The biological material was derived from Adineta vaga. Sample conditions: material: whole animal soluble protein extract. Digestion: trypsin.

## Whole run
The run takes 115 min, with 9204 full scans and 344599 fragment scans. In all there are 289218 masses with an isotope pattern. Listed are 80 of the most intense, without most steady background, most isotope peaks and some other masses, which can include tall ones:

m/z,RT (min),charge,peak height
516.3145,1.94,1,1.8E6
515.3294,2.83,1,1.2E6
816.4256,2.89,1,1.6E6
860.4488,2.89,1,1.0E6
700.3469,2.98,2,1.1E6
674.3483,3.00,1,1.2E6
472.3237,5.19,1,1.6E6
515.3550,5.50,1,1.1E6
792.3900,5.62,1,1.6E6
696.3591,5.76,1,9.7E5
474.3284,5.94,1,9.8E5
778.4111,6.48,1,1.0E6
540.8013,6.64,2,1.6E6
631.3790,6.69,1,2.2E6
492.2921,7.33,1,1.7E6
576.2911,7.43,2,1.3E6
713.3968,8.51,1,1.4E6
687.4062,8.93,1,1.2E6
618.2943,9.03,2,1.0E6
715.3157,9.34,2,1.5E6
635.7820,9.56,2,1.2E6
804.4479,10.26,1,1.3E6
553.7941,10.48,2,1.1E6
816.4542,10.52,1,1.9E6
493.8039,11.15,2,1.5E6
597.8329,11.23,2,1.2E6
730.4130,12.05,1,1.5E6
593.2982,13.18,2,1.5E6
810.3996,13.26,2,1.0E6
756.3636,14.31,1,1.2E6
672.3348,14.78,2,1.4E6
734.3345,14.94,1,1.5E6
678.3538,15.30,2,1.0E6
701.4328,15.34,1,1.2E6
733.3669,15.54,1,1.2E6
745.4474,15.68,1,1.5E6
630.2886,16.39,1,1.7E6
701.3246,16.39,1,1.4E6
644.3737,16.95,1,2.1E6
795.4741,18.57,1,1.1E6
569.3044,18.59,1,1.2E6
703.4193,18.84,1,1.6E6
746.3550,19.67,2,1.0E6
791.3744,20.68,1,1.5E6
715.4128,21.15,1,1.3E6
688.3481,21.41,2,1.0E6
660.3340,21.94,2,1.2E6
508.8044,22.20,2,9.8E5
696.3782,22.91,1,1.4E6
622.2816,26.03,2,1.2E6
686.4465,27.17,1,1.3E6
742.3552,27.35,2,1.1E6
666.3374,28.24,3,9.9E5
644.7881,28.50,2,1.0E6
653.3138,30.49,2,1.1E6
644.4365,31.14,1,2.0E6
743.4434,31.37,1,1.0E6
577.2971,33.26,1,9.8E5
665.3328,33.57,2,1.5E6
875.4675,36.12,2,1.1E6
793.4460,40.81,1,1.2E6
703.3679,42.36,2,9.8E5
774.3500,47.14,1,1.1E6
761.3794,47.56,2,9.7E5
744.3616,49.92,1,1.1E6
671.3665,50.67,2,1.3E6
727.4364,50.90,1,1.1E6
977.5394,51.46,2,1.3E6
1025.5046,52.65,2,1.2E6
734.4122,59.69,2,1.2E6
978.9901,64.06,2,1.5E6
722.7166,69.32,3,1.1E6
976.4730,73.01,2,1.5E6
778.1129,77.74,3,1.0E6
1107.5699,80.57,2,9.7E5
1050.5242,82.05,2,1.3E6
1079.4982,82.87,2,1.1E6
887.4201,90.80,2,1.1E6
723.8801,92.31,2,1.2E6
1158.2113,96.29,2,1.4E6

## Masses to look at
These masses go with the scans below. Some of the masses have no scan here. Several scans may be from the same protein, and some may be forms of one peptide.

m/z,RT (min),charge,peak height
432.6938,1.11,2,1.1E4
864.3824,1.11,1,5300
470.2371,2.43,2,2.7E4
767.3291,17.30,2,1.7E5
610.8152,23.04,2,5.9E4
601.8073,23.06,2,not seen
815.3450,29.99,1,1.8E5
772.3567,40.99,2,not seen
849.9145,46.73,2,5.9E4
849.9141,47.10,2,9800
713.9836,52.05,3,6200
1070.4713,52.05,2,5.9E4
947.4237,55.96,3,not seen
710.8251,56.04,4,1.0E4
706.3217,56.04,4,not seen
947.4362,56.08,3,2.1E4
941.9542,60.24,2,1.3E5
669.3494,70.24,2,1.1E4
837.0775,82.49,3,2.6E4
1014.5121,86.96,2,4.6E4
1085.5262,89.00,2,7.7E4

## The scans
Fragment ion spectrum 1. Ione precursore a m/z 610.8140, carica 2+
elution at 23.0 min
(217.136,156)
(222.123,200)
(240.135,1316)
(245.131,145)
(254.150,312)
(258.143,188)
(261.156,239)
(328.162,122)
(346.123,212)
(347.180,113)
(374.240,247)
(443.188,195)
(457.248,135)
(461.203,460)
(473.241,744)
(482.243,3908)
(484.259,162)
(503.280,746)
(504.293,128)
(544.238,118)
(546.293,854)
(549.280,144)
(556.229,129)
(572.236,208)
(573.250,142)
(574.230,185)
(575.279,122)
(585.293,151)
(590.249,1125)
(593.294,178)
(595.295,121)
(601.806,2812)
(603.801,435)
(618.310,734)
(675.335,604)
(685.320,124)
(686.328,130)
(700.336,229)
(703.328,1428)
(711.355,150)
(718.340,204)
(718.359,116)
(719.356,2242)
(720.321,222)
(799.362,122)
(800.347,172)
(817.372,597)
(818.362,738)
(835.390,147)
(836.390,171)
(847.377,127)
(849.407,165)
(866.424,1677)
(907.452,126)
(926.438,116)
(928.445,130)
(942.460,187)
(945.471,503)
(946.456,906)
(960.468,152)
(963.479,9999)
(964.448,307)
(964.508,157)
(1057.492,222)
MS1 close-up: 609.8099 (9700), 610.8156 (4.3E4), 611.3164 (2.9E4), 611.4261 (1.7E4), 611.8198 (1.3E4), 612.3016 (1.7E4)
Plausible peptides:
- EKPFTDELNK	0.99
Assignments: b2-H2O = 240.135; b2 = 258.143; y2 = 261.156; int TDE = 346.123; y3 = 374.240; int PFTD = 461.203; y8-H2O(2+) = 473.241; y8(2+) = 482.243; b4-H2O = 484.259; y4 = 503.280; y9(2+) = 546.293; int PFTDE = 590.249; parent-H2O(2+) = 601.806; y5 = 618.310; b6-H2O = 700.336; int PFTDEL = 703.328; b6 = 718.340; y6 = 719.356; b7 = 847.377; y7-NH3 = 849.407; y7 = 866.424; b8-H2O = 942.460; y8-H2O = 945.471; y8-NH3 = 946.456; b8 = 960.468; y8 = 963.479; b9-NH3 = 1057.492

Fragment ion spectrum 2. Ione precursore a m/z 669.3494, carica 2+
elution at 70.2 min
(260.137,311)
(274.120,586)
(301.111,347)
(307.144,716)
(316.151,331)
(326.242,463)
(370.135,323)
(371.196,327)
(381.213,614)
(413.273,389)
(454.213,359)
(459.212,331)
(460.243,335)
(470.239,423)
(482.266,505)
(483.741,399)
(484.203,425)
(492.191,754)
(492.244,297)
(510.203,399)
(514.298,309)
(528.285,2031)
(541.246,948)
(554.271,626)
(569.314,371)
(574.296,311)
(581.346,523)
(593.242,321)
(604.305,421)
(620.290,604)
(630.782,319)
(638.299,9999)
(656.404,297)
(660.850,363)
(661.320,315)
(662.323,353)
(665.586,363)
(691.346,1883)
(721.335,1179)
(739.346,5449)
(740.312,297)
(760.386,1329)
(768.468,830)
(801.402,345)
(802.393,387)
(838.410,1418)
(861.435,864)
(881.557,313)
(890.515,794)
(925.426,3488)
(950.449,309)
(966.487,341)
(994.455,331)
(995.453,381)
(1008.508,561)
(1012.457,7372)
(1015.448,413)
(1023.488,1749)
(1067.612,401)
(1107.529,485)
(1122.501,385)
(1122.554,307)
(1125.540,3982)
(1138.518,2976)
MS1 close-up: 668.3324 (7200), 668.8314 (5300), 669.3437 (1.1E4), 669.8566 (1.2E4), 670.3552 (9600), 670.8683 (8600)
Plausible peptides:
- LVLSWTPSFC[Carbamidomethyl]K	0.99
Assignments: int SW = 274.120; y2 = 307.144; b3 = 326.242; b4 = 413.273; y3 = 454.213; int PSFC[Carbamidomethyl] = 492.191; y4 = 541.246; y9-H2O(2+) = 554.271; b5-H2O = 581.346; y5-H2O = 620.290; y5 = 638.299; y6-H2O = 721.335; y6 = 739.346; y7 = 925.426; y8-H2O = 994.455; y8-H2O M+1 = 995.453; y8 = 1012.457; y9-H2O = 1107.529; y9 = 1125.540
Apparently also in the isolation window: SLDGQFYFFSK (2+, m/z 669.82): b3 = 316.151; y3 = 381.213; y4 = 528.285; y5 = 691.346; y6 = 838.410; y9 = 1138.518

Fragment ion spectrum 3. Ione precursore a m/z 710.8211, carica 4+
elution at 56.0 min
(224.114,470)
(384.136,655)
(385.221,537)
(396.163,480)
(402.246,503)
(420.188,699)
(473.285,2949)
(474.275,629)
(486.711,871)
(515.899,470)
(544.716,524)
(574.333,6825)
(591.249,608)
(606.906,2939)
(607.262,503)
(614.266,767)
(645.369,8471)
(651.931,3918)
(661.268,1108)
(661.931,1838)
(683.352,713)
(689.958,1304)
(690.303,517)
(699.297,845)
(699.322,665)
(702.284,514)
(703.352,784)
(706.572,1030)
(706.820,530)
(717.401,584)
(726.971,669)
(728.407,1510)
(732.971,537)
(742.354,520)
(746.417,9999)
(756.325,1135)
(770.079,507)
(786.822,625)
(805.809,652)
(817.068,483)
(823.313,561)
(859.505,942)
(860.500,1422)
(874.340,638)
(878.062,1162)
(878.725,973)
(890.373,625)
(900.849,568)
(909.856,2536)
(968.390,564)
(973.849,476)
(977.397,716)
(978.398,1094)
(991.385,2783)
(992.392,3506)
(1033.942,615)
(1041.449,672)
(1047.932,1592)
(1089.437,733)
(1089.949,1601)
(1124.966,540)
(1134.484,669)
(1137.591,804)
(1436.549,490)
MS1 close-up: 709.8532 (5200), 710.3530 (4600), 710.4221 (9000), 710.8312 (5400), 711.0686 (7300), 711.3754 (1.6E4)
Plausible peptides:
- AHEFEKDDDSNFHMDYITATANLR	0.99
Assignments: int HMD = 384.136; y3-NH3 = 385.221; y3 = 402.246; b7-H2O(2+) = 420.188; y4 = 473.285; b8(2+) = 486.711; y5 = 574.333; b15(3+) = 606.906; b5 = 614.266; y6 = 645.369; b16(3+) = 661.268; y12(2+) = 703.352; parent-NH3(4+) = 706.572; parent-NH3(4+) M+1 = 706.820; y7-H2O = 728.407; b6 = 742.354; y7 = 746.417; b19(3+) = 756.325; b13(2+) = 786.822; y8 = 859.505; y22(3+) = 878.062; b15-H2O(2+) = 900.849; b15(2+) = 909.856; b16(2+) = 991.385; y18-NH3(2+) = 1041.449; b17(2+) = 1047.932; b18-H2O(2+) = 1089.437; b18-NH3(2+) = 1089.949; b19-H2O(2+) = 1124.966; y10 = 1137.591

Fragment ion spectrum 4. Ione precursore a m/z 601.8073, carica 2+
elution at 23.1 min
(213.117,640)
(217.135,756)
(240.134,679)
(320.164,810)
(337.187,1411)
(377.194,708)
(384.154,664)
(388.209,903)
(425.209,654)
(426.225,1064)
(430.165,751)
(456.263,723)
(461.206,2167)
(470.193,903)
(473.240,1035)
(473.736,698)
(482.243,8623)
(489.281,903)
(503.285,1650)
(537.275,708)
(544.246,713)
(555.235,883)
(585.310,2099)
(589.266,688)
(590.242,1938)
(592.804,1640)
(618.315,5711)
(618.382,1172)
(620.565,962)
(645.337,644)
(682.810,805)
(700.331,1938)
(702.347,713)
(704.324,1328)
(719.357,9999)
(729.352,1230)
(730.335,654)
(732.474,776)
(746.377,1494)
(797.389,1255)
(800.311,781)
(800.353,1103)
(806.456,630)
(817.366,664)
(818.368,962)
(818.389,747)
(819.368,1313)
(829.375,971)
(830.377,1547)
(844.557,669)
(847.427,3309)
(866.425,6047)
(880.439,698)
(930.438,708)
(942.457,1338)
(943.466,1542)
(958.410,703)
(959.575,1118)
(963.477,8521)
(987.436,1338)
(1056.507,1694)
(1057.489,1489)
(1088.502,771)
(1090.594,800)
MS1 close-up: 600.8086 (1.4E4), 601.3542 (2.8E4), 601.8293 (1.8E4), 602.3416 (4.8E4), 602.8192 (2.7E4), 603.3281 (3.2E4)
Compared with scan 1, this peptide measures about 18.01 Da lighter. The peaks in common include that scan's y4, y5, y6, y7, y8 and y8(2+). Moved by the same mass: scan 1's b2 to 240.134, b6 to 700.331, b7 to 829.375, b8 to 942.457.
Plausible peptides:
- [Glu->pyro-Glu]-EKPFTDELNK	0.75
- anything else	0.25
Assignments: b2 = 240.134; b3-NH3 = 320.164; b3 = 337.187; int PFTD = 461.206; y8-H2O(2+) = 473.240; y8(2+) = 482.243; y4 = 503.285; b5 = 585.310; int PFTDE = 590.242; parent-H2O(2+) = 592.804; y5 = 618.315; b6 = 700.331; y6 = 719.357; b7 = 829.375; y7 = 866.425; b8 = 942.457; b8 M+1 = 943.466; y8 = 963.477; b9 = 1056.507

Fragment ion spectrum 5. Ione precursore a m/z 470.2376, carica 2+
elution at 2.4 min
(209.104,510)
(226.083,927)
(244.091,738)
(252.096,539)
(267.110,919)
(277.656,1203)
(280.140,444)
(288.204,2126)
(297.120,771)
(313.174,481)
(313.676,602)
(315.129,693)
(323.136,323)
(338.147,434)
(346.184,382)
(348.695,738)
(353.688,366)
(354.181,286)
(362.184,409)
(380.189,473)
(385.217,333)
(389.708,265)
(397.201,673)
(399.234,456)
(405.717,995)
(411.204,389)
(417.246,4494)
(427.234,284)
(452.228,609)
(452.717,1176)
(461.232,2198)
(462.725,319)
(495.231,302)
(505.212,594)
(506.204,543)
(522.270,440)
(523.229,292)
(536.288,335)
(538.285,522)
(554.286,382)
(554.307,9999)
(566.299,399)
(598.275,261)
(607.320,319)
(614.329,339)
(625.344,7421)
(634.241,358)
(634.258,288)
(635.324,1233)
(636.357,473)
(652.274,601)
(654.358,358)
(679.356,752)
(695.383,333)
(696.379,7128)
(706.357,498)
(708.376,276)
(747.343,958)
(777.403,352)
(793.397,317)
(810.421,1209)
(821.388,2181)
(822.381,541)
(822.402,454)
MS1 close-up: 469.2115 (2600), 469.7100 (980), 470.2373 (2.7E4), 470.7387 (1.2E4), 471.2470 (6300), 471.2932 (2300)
Plausible peptides:
- ENAAHEIR	0.99
Assignments: int AH = 209.104; b2-H2O = 226.083; b2 = 244.091; int HE = 267.110; y4(2+) = 277.656; int AAH = 280.140; y2 = 288.204; b3-H2O = 297.120; y5(2+) = 313.174; b3 = 315.129; int AHE = 338.147; y6(2+) = 348.695; y7-NH3(2+) = 397.201; y3-H2O = 399.234; y7(2+) = 405.717; y3 = 417.246; parent-H2O(2+) = 461.232; a5 = 495.231; b5-H2O = 505.212; b5-NH3 = 506.204; b5 = 523.229; y4-H2O = 536.288; y4 = 554.307; y5 = 625.344; b6-H2O = 634.258; b6 = 652.274; y6-NH3 = 679.356; y6 = 696.379; b7-H2O = 747.343; y7-NH3 = 793.397; y7 = 810.421

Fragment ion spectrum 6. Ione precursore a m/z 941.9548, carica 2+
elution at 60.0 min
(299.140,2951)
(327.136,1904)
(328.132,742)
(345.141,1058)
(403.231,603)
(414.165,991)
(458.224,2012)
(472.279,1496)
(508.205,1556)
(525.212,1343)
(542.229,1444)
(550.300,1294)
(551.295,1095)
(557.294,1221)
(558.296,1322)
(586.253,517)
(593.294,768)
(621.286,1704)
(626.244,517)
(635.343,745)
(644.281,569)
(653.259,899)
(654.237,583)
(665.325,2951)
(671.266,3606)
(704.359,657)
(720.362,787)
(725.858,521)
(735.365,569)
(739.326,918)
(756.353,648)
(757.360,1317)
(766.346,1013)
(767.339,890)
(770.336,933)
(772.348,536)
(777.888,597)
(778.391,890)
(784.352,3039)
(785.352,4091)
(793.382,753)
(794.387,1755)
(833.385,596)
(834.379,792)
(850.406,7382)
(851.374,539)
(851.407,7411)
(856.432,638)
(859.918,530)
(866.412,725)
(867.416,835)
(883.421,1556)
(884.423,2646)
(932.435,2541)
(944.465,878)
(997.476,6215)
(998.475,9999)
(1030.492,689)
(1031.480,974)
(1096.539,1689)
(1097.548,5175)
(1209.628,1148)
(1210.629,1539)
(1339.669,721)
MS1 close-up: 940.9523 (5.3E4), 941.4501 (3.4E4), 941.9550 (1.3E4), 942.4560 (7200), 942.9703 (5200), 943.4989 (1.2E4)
Plausible peptides:
- YYSQEIVFGEDFQQK via the M+2 peak	0.90
Assignments: a2 = 299.140; b2 = 327.136; int SQE = 345.141; y3 = 403.231; b3 = 414.165; int SQEI = 458.224; int YSQE = 508.205; b4 = 542.229; y4 = 550.300; b5-H2O = 653.259; b5-NH3 = 654.237; y5 = 665.325; b5 = 671.266; y12-NH3(2+) = 725.858; b6-H2O = 766.346; b6-NH3 = 767.339; y13(2+) = 777.888; y13(2+) M+1 = 778.391; b6 = 784.352; b6 M+1 = 785.352; y7-H2O = 833.385; y7-NH3 = 834.379; y14-H2O(2+) = 850.406; y7 = 851.374; b7 = 883.421; b7 M+1 = 884.423; parent-NH3(2+) = 932.435; y8 = 998.475; b8 = 1030.492; y10 = 1210.629; y11 = 1339.669

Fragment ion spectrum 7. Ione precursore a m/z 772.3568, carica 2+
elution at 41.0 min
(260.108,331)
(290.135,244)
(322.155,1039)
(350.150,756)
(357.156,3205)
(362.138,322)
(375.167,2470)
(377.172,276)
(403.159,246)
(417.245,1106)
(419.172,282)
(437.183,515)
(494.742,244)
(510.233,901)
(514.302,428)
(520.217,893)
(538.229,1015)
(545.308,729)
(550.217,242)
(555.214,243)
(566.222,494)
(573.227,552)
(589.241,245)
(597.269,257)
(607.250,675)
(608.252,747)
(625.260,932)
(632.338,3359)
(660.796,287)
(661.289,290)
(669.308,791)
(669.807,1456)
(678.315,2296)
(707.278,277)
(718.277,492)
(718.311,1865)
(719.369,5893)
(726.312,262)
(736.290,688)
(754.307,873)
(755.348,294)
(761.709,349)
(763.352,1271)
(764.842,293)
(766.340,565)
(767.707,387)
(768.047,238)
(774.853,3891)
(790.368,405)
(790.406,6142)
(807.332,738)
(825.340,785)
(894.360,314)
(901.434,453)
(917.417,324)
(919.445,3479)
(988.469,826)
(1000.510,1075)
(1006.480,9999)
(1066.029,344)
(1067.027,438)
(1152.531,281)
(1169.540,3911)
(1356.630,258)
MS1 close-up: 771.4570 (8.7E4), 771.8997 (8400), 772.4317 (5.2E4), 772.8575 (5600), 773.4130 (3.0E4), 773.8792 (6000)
Plausible peptides:
- TSWYSEASSQEIR	0.99
Assignments: int WY-CO = 322.155; int WY = 350.150; b3-H2O = 357.156; b3 = 375.167; y3 = 417.245; int SWY-H2O = 419.172; int SWY = 437.183; y9-H2O(2+) = 494.742; a4 = 510.233; b4-H2O = 520.217; b4 = 538.229; y4 = 545.308; int WYSE = 566.222; a5 = 597.269; b5-H2O = 607.250; b5 = 625.260; y5 = 632.338; y11-H2O(2+) = 669.308; y11-NH3(2+) = 669.807; y11(2+) = 678.315; y6 = 719.369; a6 = 726.312; b6-H2O = 736.290; b6 = 754.307; parent-H2O(2+) = 763.352; y7 = 790.406; b7-H2O = 807.332; b7 = 825.340; b8-H2O = 894.360; y8-H2O = 901.434; y8 = 919.445; y9-H2O = 988.469; y9 = 1006.480; y10 = 1169.540

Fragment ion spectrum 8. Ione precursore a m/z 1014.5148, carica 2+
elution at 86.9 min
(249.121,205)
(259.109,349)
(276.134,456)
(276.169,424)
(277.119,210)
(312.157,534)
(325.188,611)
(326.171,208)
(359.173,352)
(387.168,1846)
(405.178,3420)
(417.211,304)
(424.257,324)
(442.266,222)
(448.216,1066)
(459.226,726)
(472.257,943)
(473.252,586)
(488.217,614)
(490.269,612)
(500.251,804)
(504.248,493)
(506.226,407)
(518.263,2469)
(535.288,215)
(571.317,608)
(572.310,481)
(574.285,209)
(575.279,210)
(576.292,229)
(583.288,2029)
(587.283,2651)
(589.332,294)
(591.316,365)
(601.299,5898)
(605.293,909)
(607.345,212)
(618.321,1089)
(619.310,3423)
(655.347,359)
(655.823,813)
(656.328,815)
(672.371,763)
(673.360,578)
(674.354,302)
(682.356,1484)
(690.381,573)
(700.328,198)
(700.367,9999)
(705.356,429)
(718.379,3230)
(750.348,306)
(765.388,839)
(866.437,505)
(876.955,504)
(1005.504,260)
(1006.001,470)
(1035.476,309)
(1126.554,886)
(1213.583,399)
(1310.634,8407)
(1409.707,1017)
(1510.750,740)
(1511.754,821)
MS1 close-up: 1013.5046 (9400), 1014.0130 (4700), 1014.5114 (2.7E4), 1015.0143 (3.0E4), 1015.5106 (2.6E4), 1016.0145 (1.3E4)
Plausible peptides:
- EFKITVPSPYTFGIGDTR	0.90
Assignments: a2 = 249.121; b2-H2O = 259.109; y2 = 276.169; b2 = 277.119; y4 = 448.216; y6-NH3 = 601.299; y6 = 618.321; y12(2+) = 655.823; y12(2+) M+1 = 656.328; y13(2+) = 705.356; y7 = 765.388; y8 = 866.437; b16(2+) = 876.955; parent-NH3(2+) = 1006.001; y10 = 1126.554; y11 = 1213.583; y12 = 1310.634; y13 = 1409.707; y14 = 1510.750; y14 M+1 = 1511.754

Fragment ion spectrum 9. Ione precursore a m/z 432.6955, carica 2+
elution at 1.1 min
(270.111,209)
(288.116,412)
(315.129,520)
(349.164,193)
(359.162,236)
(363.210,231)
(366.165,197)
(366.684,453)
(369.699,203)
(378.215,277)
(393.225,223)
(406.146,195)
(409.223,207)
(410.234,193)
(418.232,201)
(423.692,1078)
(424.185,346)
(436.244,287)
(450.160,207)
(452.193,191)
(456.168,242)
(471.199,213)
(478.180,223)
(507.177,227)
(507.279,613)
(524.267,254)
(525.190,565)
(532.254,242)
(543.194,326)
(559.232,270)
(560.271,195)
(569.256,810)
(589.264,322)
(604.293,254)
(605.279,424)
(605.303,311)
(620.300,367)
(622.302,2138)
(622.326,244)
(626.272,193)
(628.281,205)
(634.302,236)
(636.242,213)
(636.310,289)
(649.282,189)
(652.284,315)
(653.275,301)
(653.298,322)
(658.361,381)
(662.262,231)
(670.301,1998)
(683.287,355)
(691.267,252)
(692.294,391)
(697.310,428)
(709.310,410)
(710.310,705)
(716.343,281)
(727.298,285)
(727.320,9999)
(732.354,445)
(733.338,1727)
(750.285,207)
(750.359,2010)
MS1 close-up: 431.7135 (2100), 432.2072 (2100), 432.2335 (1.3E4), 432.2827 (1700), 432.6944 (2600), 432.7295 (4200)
Plausible peptides:
- HGTC[Carbamidomethyl]SFR	0.99
Assignments: y3 = 409.223; parent-H2O(2+) = 423.692; parent-NH3(2+) = 424.185; b4 = 456.168; b5-H2O = 525.190; b5 = 543.194; y4 = 569.256; y5-H2O = 652.284; y5-NH3 = 653.275; y5 = 670.301; y6-H2O = 709.310; y6-NH3 = 710.310; y6 = 727.320

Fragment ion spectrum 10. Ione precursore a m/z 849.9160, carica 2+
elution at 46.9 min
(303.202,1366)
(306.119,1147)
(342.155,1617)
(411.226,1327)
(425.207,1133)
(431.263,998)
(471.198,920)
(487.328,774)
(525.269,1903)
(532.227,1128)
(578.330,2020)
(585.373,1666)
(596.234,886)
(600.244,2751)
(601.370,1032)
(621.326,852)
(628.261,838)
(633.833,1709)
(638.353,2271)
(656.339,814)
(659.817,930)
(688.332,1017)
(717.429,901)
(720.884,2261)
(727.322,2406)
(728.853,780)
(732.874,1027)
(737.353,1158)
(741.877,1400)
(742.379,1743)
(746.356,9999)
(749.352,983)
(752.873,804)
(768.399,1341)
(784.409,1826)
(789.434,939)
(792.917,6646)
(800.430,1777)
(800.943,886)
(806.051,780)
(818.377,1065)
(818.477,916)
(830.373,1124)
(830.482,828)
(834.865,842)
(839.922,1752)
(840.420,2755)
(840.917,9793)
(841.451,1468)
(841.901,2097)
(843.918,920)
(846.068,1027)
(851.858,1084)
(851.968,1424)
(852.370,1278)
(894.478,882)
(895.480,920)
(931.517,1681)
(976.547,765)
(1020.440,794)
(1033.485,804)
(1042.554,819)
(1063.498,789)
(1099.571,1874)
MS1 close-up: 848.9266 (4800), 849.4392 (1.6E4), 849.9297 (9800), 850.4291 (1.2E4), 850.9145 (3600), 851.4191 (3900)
Plausible peptides:
- HGFEEGTYVTFQGVK	0.99
Assignments: y3 = 303.202; b3 = 342.155; y4 = 431.263; b4 = 471.198; y5 = 578.330; b5 = 600.244; b13(2+) = 727.322; y13(2+) = 752.873; b9 = 1020.440; y9 = 1042.554; y10 = 1099.571

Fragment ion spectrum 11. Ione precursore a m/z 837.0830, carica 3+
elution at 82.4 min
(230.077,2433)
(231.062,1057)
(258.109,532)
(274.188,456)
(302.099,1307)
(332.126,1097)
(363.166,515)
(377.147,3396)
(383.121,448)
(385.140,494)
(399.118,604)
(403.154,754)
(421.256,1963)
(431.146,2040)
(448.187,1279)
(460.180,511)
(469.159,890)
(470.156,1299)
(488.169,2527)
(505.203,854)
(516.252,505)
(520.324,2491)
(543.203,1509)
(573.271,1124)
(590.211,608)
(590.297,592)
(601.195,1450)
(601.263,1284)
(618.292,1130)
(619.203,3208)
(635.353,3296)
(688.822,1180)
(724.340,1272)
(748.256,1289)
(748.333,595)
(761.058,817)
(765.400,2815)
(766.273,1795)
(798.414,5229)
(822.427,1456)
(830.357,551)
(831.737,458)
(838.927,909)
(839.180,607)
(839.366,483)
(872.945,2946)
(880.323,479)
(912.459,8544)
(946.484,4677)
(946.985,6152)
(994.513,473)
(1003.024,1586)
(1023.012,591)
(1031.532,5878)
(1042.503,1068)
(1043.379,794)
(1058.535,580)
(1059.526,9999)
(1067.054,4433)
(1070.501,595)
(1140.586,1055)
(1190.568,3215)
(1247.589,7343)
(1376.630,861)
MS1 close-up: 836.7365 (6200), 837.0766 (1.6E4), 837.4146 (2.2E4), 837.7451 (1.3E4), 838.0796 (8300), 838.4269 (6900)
Plausible peptides:
- DNFAGLFTNPAQQTEEFLKNPK	0.90
Assignments: b2 = 230.077; int FTN = 363.166; b3 = 377.147; b4 = 448.187; b5-NH3 = 488.169; b5 = 505.203; a6 = 590.297; b6-NH3 = 601.263; b6 = 618.292; b7-NH3 = 748.333; y13(2+) = 765.400; y14(2+) = 822.427; y15(2+) = 872.945; y16(2+) = 946.484; y16(2+) M+1 = 946.985; y17-NH3(2+) = 994.513; y17(2+) = 1003.024; y18-NH3(2+) = 1023.012; y18(2+) = 1031.532; y19-NH3(2+) = 1058.535; y19(2+) = 1067.054; y20(2+) = 1140.586

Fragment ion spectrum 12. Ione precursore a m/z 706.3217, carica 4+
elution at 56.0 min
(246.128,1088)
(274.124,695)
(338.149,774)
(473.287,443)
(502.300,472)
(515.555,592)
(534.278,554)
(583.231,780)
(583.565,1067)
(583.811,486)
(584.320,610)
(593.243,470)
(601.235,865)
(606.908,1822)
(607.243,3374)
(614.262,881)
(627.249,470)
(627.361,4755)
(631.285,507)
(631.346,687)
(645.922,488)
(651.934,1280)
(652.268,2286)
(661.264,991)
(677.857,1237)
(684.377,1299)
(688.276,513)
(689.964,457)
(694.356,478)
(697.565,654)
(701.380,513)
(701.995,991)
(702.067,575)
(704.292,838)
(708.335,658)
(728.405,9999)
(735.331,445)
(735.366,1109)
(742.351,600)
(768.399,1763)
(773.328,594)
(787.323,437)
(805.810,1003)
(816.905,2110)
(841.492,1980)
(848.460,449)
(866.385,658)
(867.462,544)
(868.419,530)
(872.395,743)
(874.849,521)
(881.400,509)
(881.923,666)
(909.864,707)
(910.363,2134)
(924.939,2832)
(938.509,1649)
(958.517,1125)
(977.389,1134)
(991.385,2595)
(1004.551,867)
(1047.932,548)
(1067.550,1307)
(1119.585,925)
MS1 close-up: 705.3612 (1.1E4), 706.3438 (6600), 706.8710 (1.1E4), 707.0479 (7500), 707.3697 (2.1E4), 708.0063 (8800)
Plausible peptides:
- AHEFEKDDDSNFHMDYITAT[Dehydrated]ANLR	0.35
- anything else	0.65
Assignments: b3 = 338.149; y4 = 473.287; b15(3+) = 606.908; b15(3+) M+1 = 607.243; b5 = 614.262; y6 = 627.361; b16(3+) = 661.264; y12(2+) = 694.356; parent-NH3(4+) = 702.067; y7 = 728.405; b6 = 742.351; y8 = 841.492; y15(2+) = 868.419; b15(2+) = 909.864; b16(2+) = 991.385; y9 = 1004.551; b17(2+) = 1047.932; y10 = 1119.585

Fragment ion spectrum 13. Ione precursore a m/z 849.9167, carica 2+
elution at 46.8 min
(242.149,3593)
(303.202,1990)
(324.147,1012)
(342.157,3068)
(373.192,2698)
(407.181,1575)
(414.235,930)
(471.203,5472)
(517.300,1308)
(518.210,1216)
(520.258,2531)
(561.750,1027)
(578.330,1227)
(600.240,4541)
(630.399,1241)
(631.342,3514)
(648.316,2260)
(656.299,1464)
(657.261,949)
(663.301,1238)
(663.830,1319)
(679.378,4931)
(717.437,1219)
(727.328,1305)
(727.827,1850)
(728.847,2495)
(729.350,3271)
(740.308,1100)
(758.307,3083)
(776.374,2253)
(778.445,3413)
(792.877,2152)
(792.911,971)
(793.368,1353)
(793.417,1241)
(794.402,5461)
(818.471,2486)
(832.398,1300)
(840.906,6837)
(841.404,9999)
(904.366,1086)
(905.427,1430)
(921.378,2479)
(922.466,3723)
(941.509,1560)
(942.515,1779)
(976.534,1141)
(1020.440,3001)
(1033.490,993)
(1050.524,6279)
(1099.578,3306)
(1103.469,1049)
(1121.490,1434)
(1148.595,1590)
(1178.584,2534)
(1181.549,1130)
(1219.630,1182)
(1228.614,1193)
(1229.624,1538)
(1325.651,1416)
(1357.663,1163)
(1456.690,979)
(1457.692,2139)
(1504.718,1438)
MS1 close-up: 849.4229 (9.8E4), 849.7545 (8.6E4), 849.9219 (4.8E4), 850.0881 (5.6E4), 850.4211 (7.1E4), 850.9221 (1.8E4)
Same precursor as scan 10 and at about the same time. The peaks in common include scan 10's b3, b4, b5, b9, b13(2+), y3, y5 and y10.
Plausible peptides:
- HGFEEGTYVTFQGVK	0.99
Assignments: y3 = 303.202; b3-H2O = 324.147; b3 = 342.157; y4-NH3 = 414.235; b4 = 471.203; y5 = 578.330; b5 = 600.240; b6 = 657.261; y6 = 679.378; b13(2+) = 727.328; b13(2+) M+1 = 727.827; b7-H2O = 740.308; b7 = 758.307; y7 = 778.445; parent-H2O(2+) = 840.906; parent-NH3(2+) = 841.404; b8 = 921.378; y8 = 941.509; y8 M+1 = 942.515; b9 = 1020.440; y10 = 1099.578; b10-H2O = 1103.469; b10 = 1121.490; y11 = 1228.614; y11 M+1 = 1229.624; y12 = 1357.663; y13 = 1504.718
Apparently also in the isolation window: LQMFQQQYNEQIK (2+, m/z 849.42): b2 = 242.149; b3 = 373.192; y4 = 517.300; b4 = 520.258; y5 = 631.342; b5 = 648.316; b6 = 776.374; y6 = 794.402; y7 = 922.466; y8 = 1050.524; y9 = 1178.584; b9 = 1181.549; y10 = 1325.651; y11 = 1456.690

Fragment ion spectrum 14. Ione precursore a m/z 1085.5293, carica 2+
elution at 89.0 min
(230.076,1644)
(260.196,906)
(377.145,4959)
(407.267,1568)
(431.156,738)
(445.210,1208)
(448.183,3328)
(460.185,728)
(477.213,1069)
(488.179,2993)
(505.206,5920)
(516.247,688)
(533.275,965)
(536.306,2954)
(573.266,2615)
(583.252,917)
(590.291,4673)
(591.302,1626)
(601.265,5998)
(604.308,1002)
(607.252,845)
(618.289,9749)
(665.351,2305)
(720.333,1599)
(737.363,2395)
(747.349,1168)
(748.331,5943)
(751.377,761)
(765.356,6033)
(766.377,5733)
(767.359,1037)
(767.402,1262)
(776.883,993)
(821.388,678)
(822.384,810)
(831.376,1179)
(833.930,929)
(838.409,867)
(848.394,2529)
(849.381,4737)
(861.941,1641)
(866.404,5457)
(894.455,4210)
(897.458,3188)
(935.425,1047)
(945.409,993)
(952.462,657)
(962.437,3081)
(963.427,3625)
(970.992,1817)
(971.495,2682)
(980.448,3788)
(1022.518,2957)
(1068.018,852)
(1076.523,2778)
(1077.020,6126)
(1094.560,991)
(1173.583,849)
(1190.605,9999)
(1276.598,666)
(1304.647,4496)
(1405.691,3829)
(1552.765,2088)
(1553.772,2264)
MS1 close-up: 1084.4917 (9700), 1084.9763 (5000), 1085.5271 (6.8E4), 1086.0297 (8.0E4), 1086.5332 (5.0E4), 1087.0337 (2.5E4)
Against scan 11, the neutral mass is about 339.18 Da lighter. Shared peaks include scan 11's b2, b3, b4, b5 and b6. Moved by the same mass, divided by the ion's charge: scan 11's y16(2+) to 776.883 (y13(2+) here), y18(2+) to 861.941 (y15(2+) here), y19(2+) to 897.458 (y16(2+) here), y20(2+) to 970.992 (y17(2+) here).
Plausible peptides:
- DNFAGLFTNPAQQTEEFLK	0.99
Assignments: b2 = 230.076; y2 = 260.196; b3 = 377.145; y3 = 407.267; b4-NH3 = 431.156; b4 = 448.183; a5 = 477.213; b5-NH3 = 488.179; b5 = 505.206; y4 = 536.306; a6 = 590.291; b6-NH3 = 601.265; b6 = 618.289; y5 = 665.351; a7 = 737.363; b7-H2O = 747.349; b7-NH3 = 748.331; b7 = 765.356; y13(2+) = 776.883; a8 = 838.409; b8-H2O = 848.394; b8-NH3 = 849.381; y15(2+) = 861.941; b8 = 866.404; y7 = 894.455; y16(2+) = 897.458; b9-H2O = 962.437; b9-NH3 = 963.427; y17(2+) = 970.992; y17(2+) M+1 = 971.495; b9 = 980.448; y8 = 1022.518; parent-H2O(2+) = 1076.523; parent-NH3(2+) = 1077.020; y10-NH3 = 1173.583; y10 = 1190.605; b12 = 1276.598; y11 = 1304.647; y12 = 1405.691; y13 = 1552.765; y13 M+1 = 1553.772

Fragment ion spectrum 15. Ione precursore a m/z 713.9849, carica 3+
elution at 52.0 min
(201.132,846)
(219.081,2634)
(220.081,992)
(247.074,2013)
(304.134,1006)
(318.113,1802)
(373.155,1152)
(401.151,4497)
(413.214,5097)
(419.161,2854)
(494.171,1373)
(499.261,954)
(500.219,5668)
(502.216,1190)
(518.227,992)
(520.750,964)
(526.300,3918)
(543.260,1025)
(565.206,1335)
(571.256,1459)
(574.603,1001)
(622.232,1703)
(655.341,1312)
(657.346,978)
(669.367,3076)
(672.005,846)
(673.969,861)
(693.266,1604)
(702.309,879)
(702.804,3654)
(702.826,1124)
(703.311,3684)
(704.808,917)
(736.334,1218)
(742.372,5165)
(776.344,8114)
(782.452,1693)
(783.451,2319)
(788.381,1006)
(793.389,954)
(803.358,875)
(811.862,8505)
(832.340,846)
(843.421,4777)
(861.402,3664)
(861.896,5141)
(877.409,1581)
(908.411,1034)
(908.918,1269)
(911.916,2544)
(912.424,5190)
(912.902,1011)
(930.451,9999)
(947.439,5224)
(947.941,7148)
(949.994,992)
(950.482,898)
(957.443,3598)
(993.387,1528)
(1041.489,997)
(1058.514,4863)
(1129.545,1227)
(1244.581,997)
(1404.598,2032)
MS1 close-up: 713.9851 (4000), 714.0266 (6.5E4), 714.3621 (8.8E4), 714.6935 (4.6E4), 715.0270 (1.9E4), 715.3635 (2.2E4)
Plausible peptides:
- DMATVAFC[Carbamidomethyl]DAQSTSEIHEK	0.99
Assignments: a2 = 219.081; b2 = 247.074; int MAT = 304.134; b3 = 318.113; b4-H2O = 401.151; y3 = 413.214; b4 = 419.161; int AFC[Carbamidomethyl]D = 494.171; b5-H2O = 500.219; b5 = 518.227; y9-H2O(2+) = 520.750; y4 = 526.300; b6-H2O = 571.256; y5 = 655.341; y12(2+) = 702.804; y12(2+) M+1 = 703.311; b7 = 736.334; y6 = 742.372; y13(2+) = 776.344; y14-NH3(2+) = 803.358; y14(2+) = 811.862; y7 = 843.421; y15(2+) = 861.402; y16(2+) = 911.916; y16(2+) M+1 = 912.424; y8 = 930.451; y17(2+) = 947.439; y17(2+) M+1 = 947.941; b9-H2O = 993.387; y9-NH3 = 1041.489; y9 = 1058.514; y10 = 1129.545; y11 = 1244.581; y12 = 1404.598

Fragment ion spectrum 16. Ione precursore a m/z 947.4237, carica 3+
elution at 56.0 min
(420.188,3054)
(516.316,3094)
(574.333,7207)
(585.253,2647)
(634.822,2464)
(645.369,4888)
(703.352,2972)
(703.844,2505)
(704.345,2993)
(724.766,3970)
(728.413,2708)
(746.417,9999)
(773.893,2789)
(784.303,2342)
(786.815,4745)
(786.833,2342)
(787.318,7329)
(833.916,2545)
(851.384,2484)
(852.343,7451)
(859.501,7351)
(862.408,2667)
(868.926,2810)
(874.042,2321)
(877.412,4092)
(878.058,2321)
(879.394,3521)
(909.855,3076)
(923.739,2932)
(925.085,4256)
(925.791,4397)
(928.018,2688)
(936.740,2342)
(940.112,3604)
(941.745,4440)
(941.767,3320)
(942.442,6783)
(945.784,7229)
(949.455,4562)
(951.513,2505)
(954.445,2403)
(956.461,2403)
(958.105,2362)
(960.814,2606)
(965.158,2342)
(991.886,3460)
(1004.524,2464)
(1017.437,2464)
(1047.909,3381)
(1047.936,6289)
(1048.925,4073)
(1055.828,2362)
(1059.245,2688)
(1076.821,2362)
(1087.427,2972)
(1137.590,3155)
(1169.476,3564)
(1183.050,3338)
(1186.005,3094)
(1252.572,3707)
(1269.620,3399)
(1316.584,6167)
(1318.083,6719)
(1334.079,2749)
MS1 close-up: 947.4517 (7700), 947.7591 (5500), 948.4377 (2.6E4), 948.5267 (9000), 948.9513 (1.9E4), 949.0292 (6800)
Same neutral mass as scan 3, at another charge and at about the same time. The peaks in common include that scan's b17(2+), y5, y6, y7, y8, y10, y12(2+) and y22(3+).
Plausible peptides:
- AHEFEKDDDSNFHMDYITATANLR	0.90
Assignments: b7-H2O(2+) = 420.188; y5 = 574.333; y11(2+) = 634.822; y6 = 645.369; y12(2+) = 703.352; y7-H2O = 728.413; y7 = 746.417; b13(2+) = 786.815; b13(2+) M+1 = 787.318; y14(2+) = 833.916; b14(2+) = 852.343; y8 = 859.501; y15(2+) = 877.412; y22(3+) = 878.058; b15(2+) = 909.855; parent-NH3(3+) = 941.745; b17(2+) = 1047.936; b9 = 1087.427; y10 = 1137.590; y22(2+) = 1316.584

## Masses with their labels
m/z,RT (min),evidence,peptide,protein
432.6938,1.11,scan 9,HGTC[Carbamidomethyl]SFR,Uncharacterized protein (A0A813WBS7)
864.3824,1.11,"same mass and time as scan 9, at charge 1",HGTC[Carbamidomethyl]SFR,Uncharacterized protein (A0A813WBS7)
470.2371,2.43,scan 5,ENAAHEIR,a variant or close relative of C-terminal-binding protein 2 (A0A813ML21)
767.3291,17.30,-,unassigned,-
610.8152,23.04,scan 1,EKPFTDELNK,E1 ubiquitin-activating enzyme (A0A813UAP6)
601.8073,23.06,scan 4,[Glu->pyro-Glu]-EKPFTDELNK (uncertain),"E1 ubiquitin-activating enzyme (A0A813UAP6), if the peptide is right"
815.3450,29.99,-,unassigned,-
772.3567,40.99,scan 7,TSWYSEASSQEIR,a variant or close relative of C-terminal-binding protein 2 (A0A813ML21)
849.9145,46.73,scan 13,HGFEEGTYVTFQGVK,E1 ubiquitin-activating enzyme (A0A813UAP6)
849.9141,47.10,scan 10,HGFEEGTYVTFQGVK,E1 ubiquitin-activating enzyme (A0A813UAP6)
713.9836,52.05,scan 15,DMATVAFC[Carbamidomethyl]DAQSTSEIHEK,a variant or close relative of C-terminal-binding protein 2 (A0A813ML21)
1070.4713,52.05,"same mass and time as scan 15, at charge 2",DMATVAFC[Carbamidomethyl]DAQSTSEIHEK,a variant or close relative of C-terminal-binding protein 2 (A0A813ML21)
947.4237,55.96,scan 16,AHEFEKDDDSNFHMDYITATANLR,a variant or close relative of E1 ubiquitin-activating enzyme (A0A813UAP6)
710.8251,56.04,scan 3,AHEFEKDDDSNFHMDYITATANLR,a variant or close relative of E1 ubiquitin-activating enzyme (A0A813UAP6)
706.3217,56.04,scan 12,AHEFEKDDDSNFHMDYITAT[Dehydrated]ANLR (only a guess),"a variant or close relative of E1 ubiquitin-activating enzyme (A0A813UAP6), if the peptide is right"
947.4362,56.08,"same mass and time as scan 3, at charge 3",AHEFEKDDDSNFHMDYITATANLR,a variant or close relative of E1 ubiquitin-activating enzyme (A0A813UAP6)
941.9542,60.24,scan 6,YYSQEIVFGEDFQQK via the M+2 peak,E1 ubiquitin-activating enzyme (A0A813UAP6)
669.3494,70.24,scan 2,LVLSWTPSFC[Carbamidomethyl]K,Uncharacterized protein (A0A813WBS7)
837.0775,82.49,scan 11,DNFAGLFTNPAQQTEEFLKNPK,E1 ubiquitin-activating enzyme (A0A813UAP6)
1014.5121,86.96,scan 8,EFKITVPSPYTFGIGDTR,E1 ubiquitin-activating enzyme (A0A813UAP6)
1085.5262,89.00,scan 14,DNFAGLFTNPAQQTEEFLK,E1 ubiquitin-activating enzyme (A0A813UAP6)

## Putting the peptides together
- Scans 1, 3, 6, 8, 10, 11, 13, 14 and 16: 7 peptides of E1 ubiquitin-activating enzyme (EDS130_LOCUS5811, A0A813UAP6, Adineta ricciae) or of its close relatives. Scans 4 and 12 may belong here too.
- Scans 2 and 9: 2 peptides of Uncharacterized protein (EDS130_LOCUS7410, A0A813WBS7, Adineta ricciae). These scans cover residues 55-65 and 138-144 of its 222 residues.
- Scans 5, 7 and 15: 3 peptides of C-terminal-binding protein 2 (EDS130_LOCUS328, A0A813ML21, Adineta ricciae) or of its close relatives.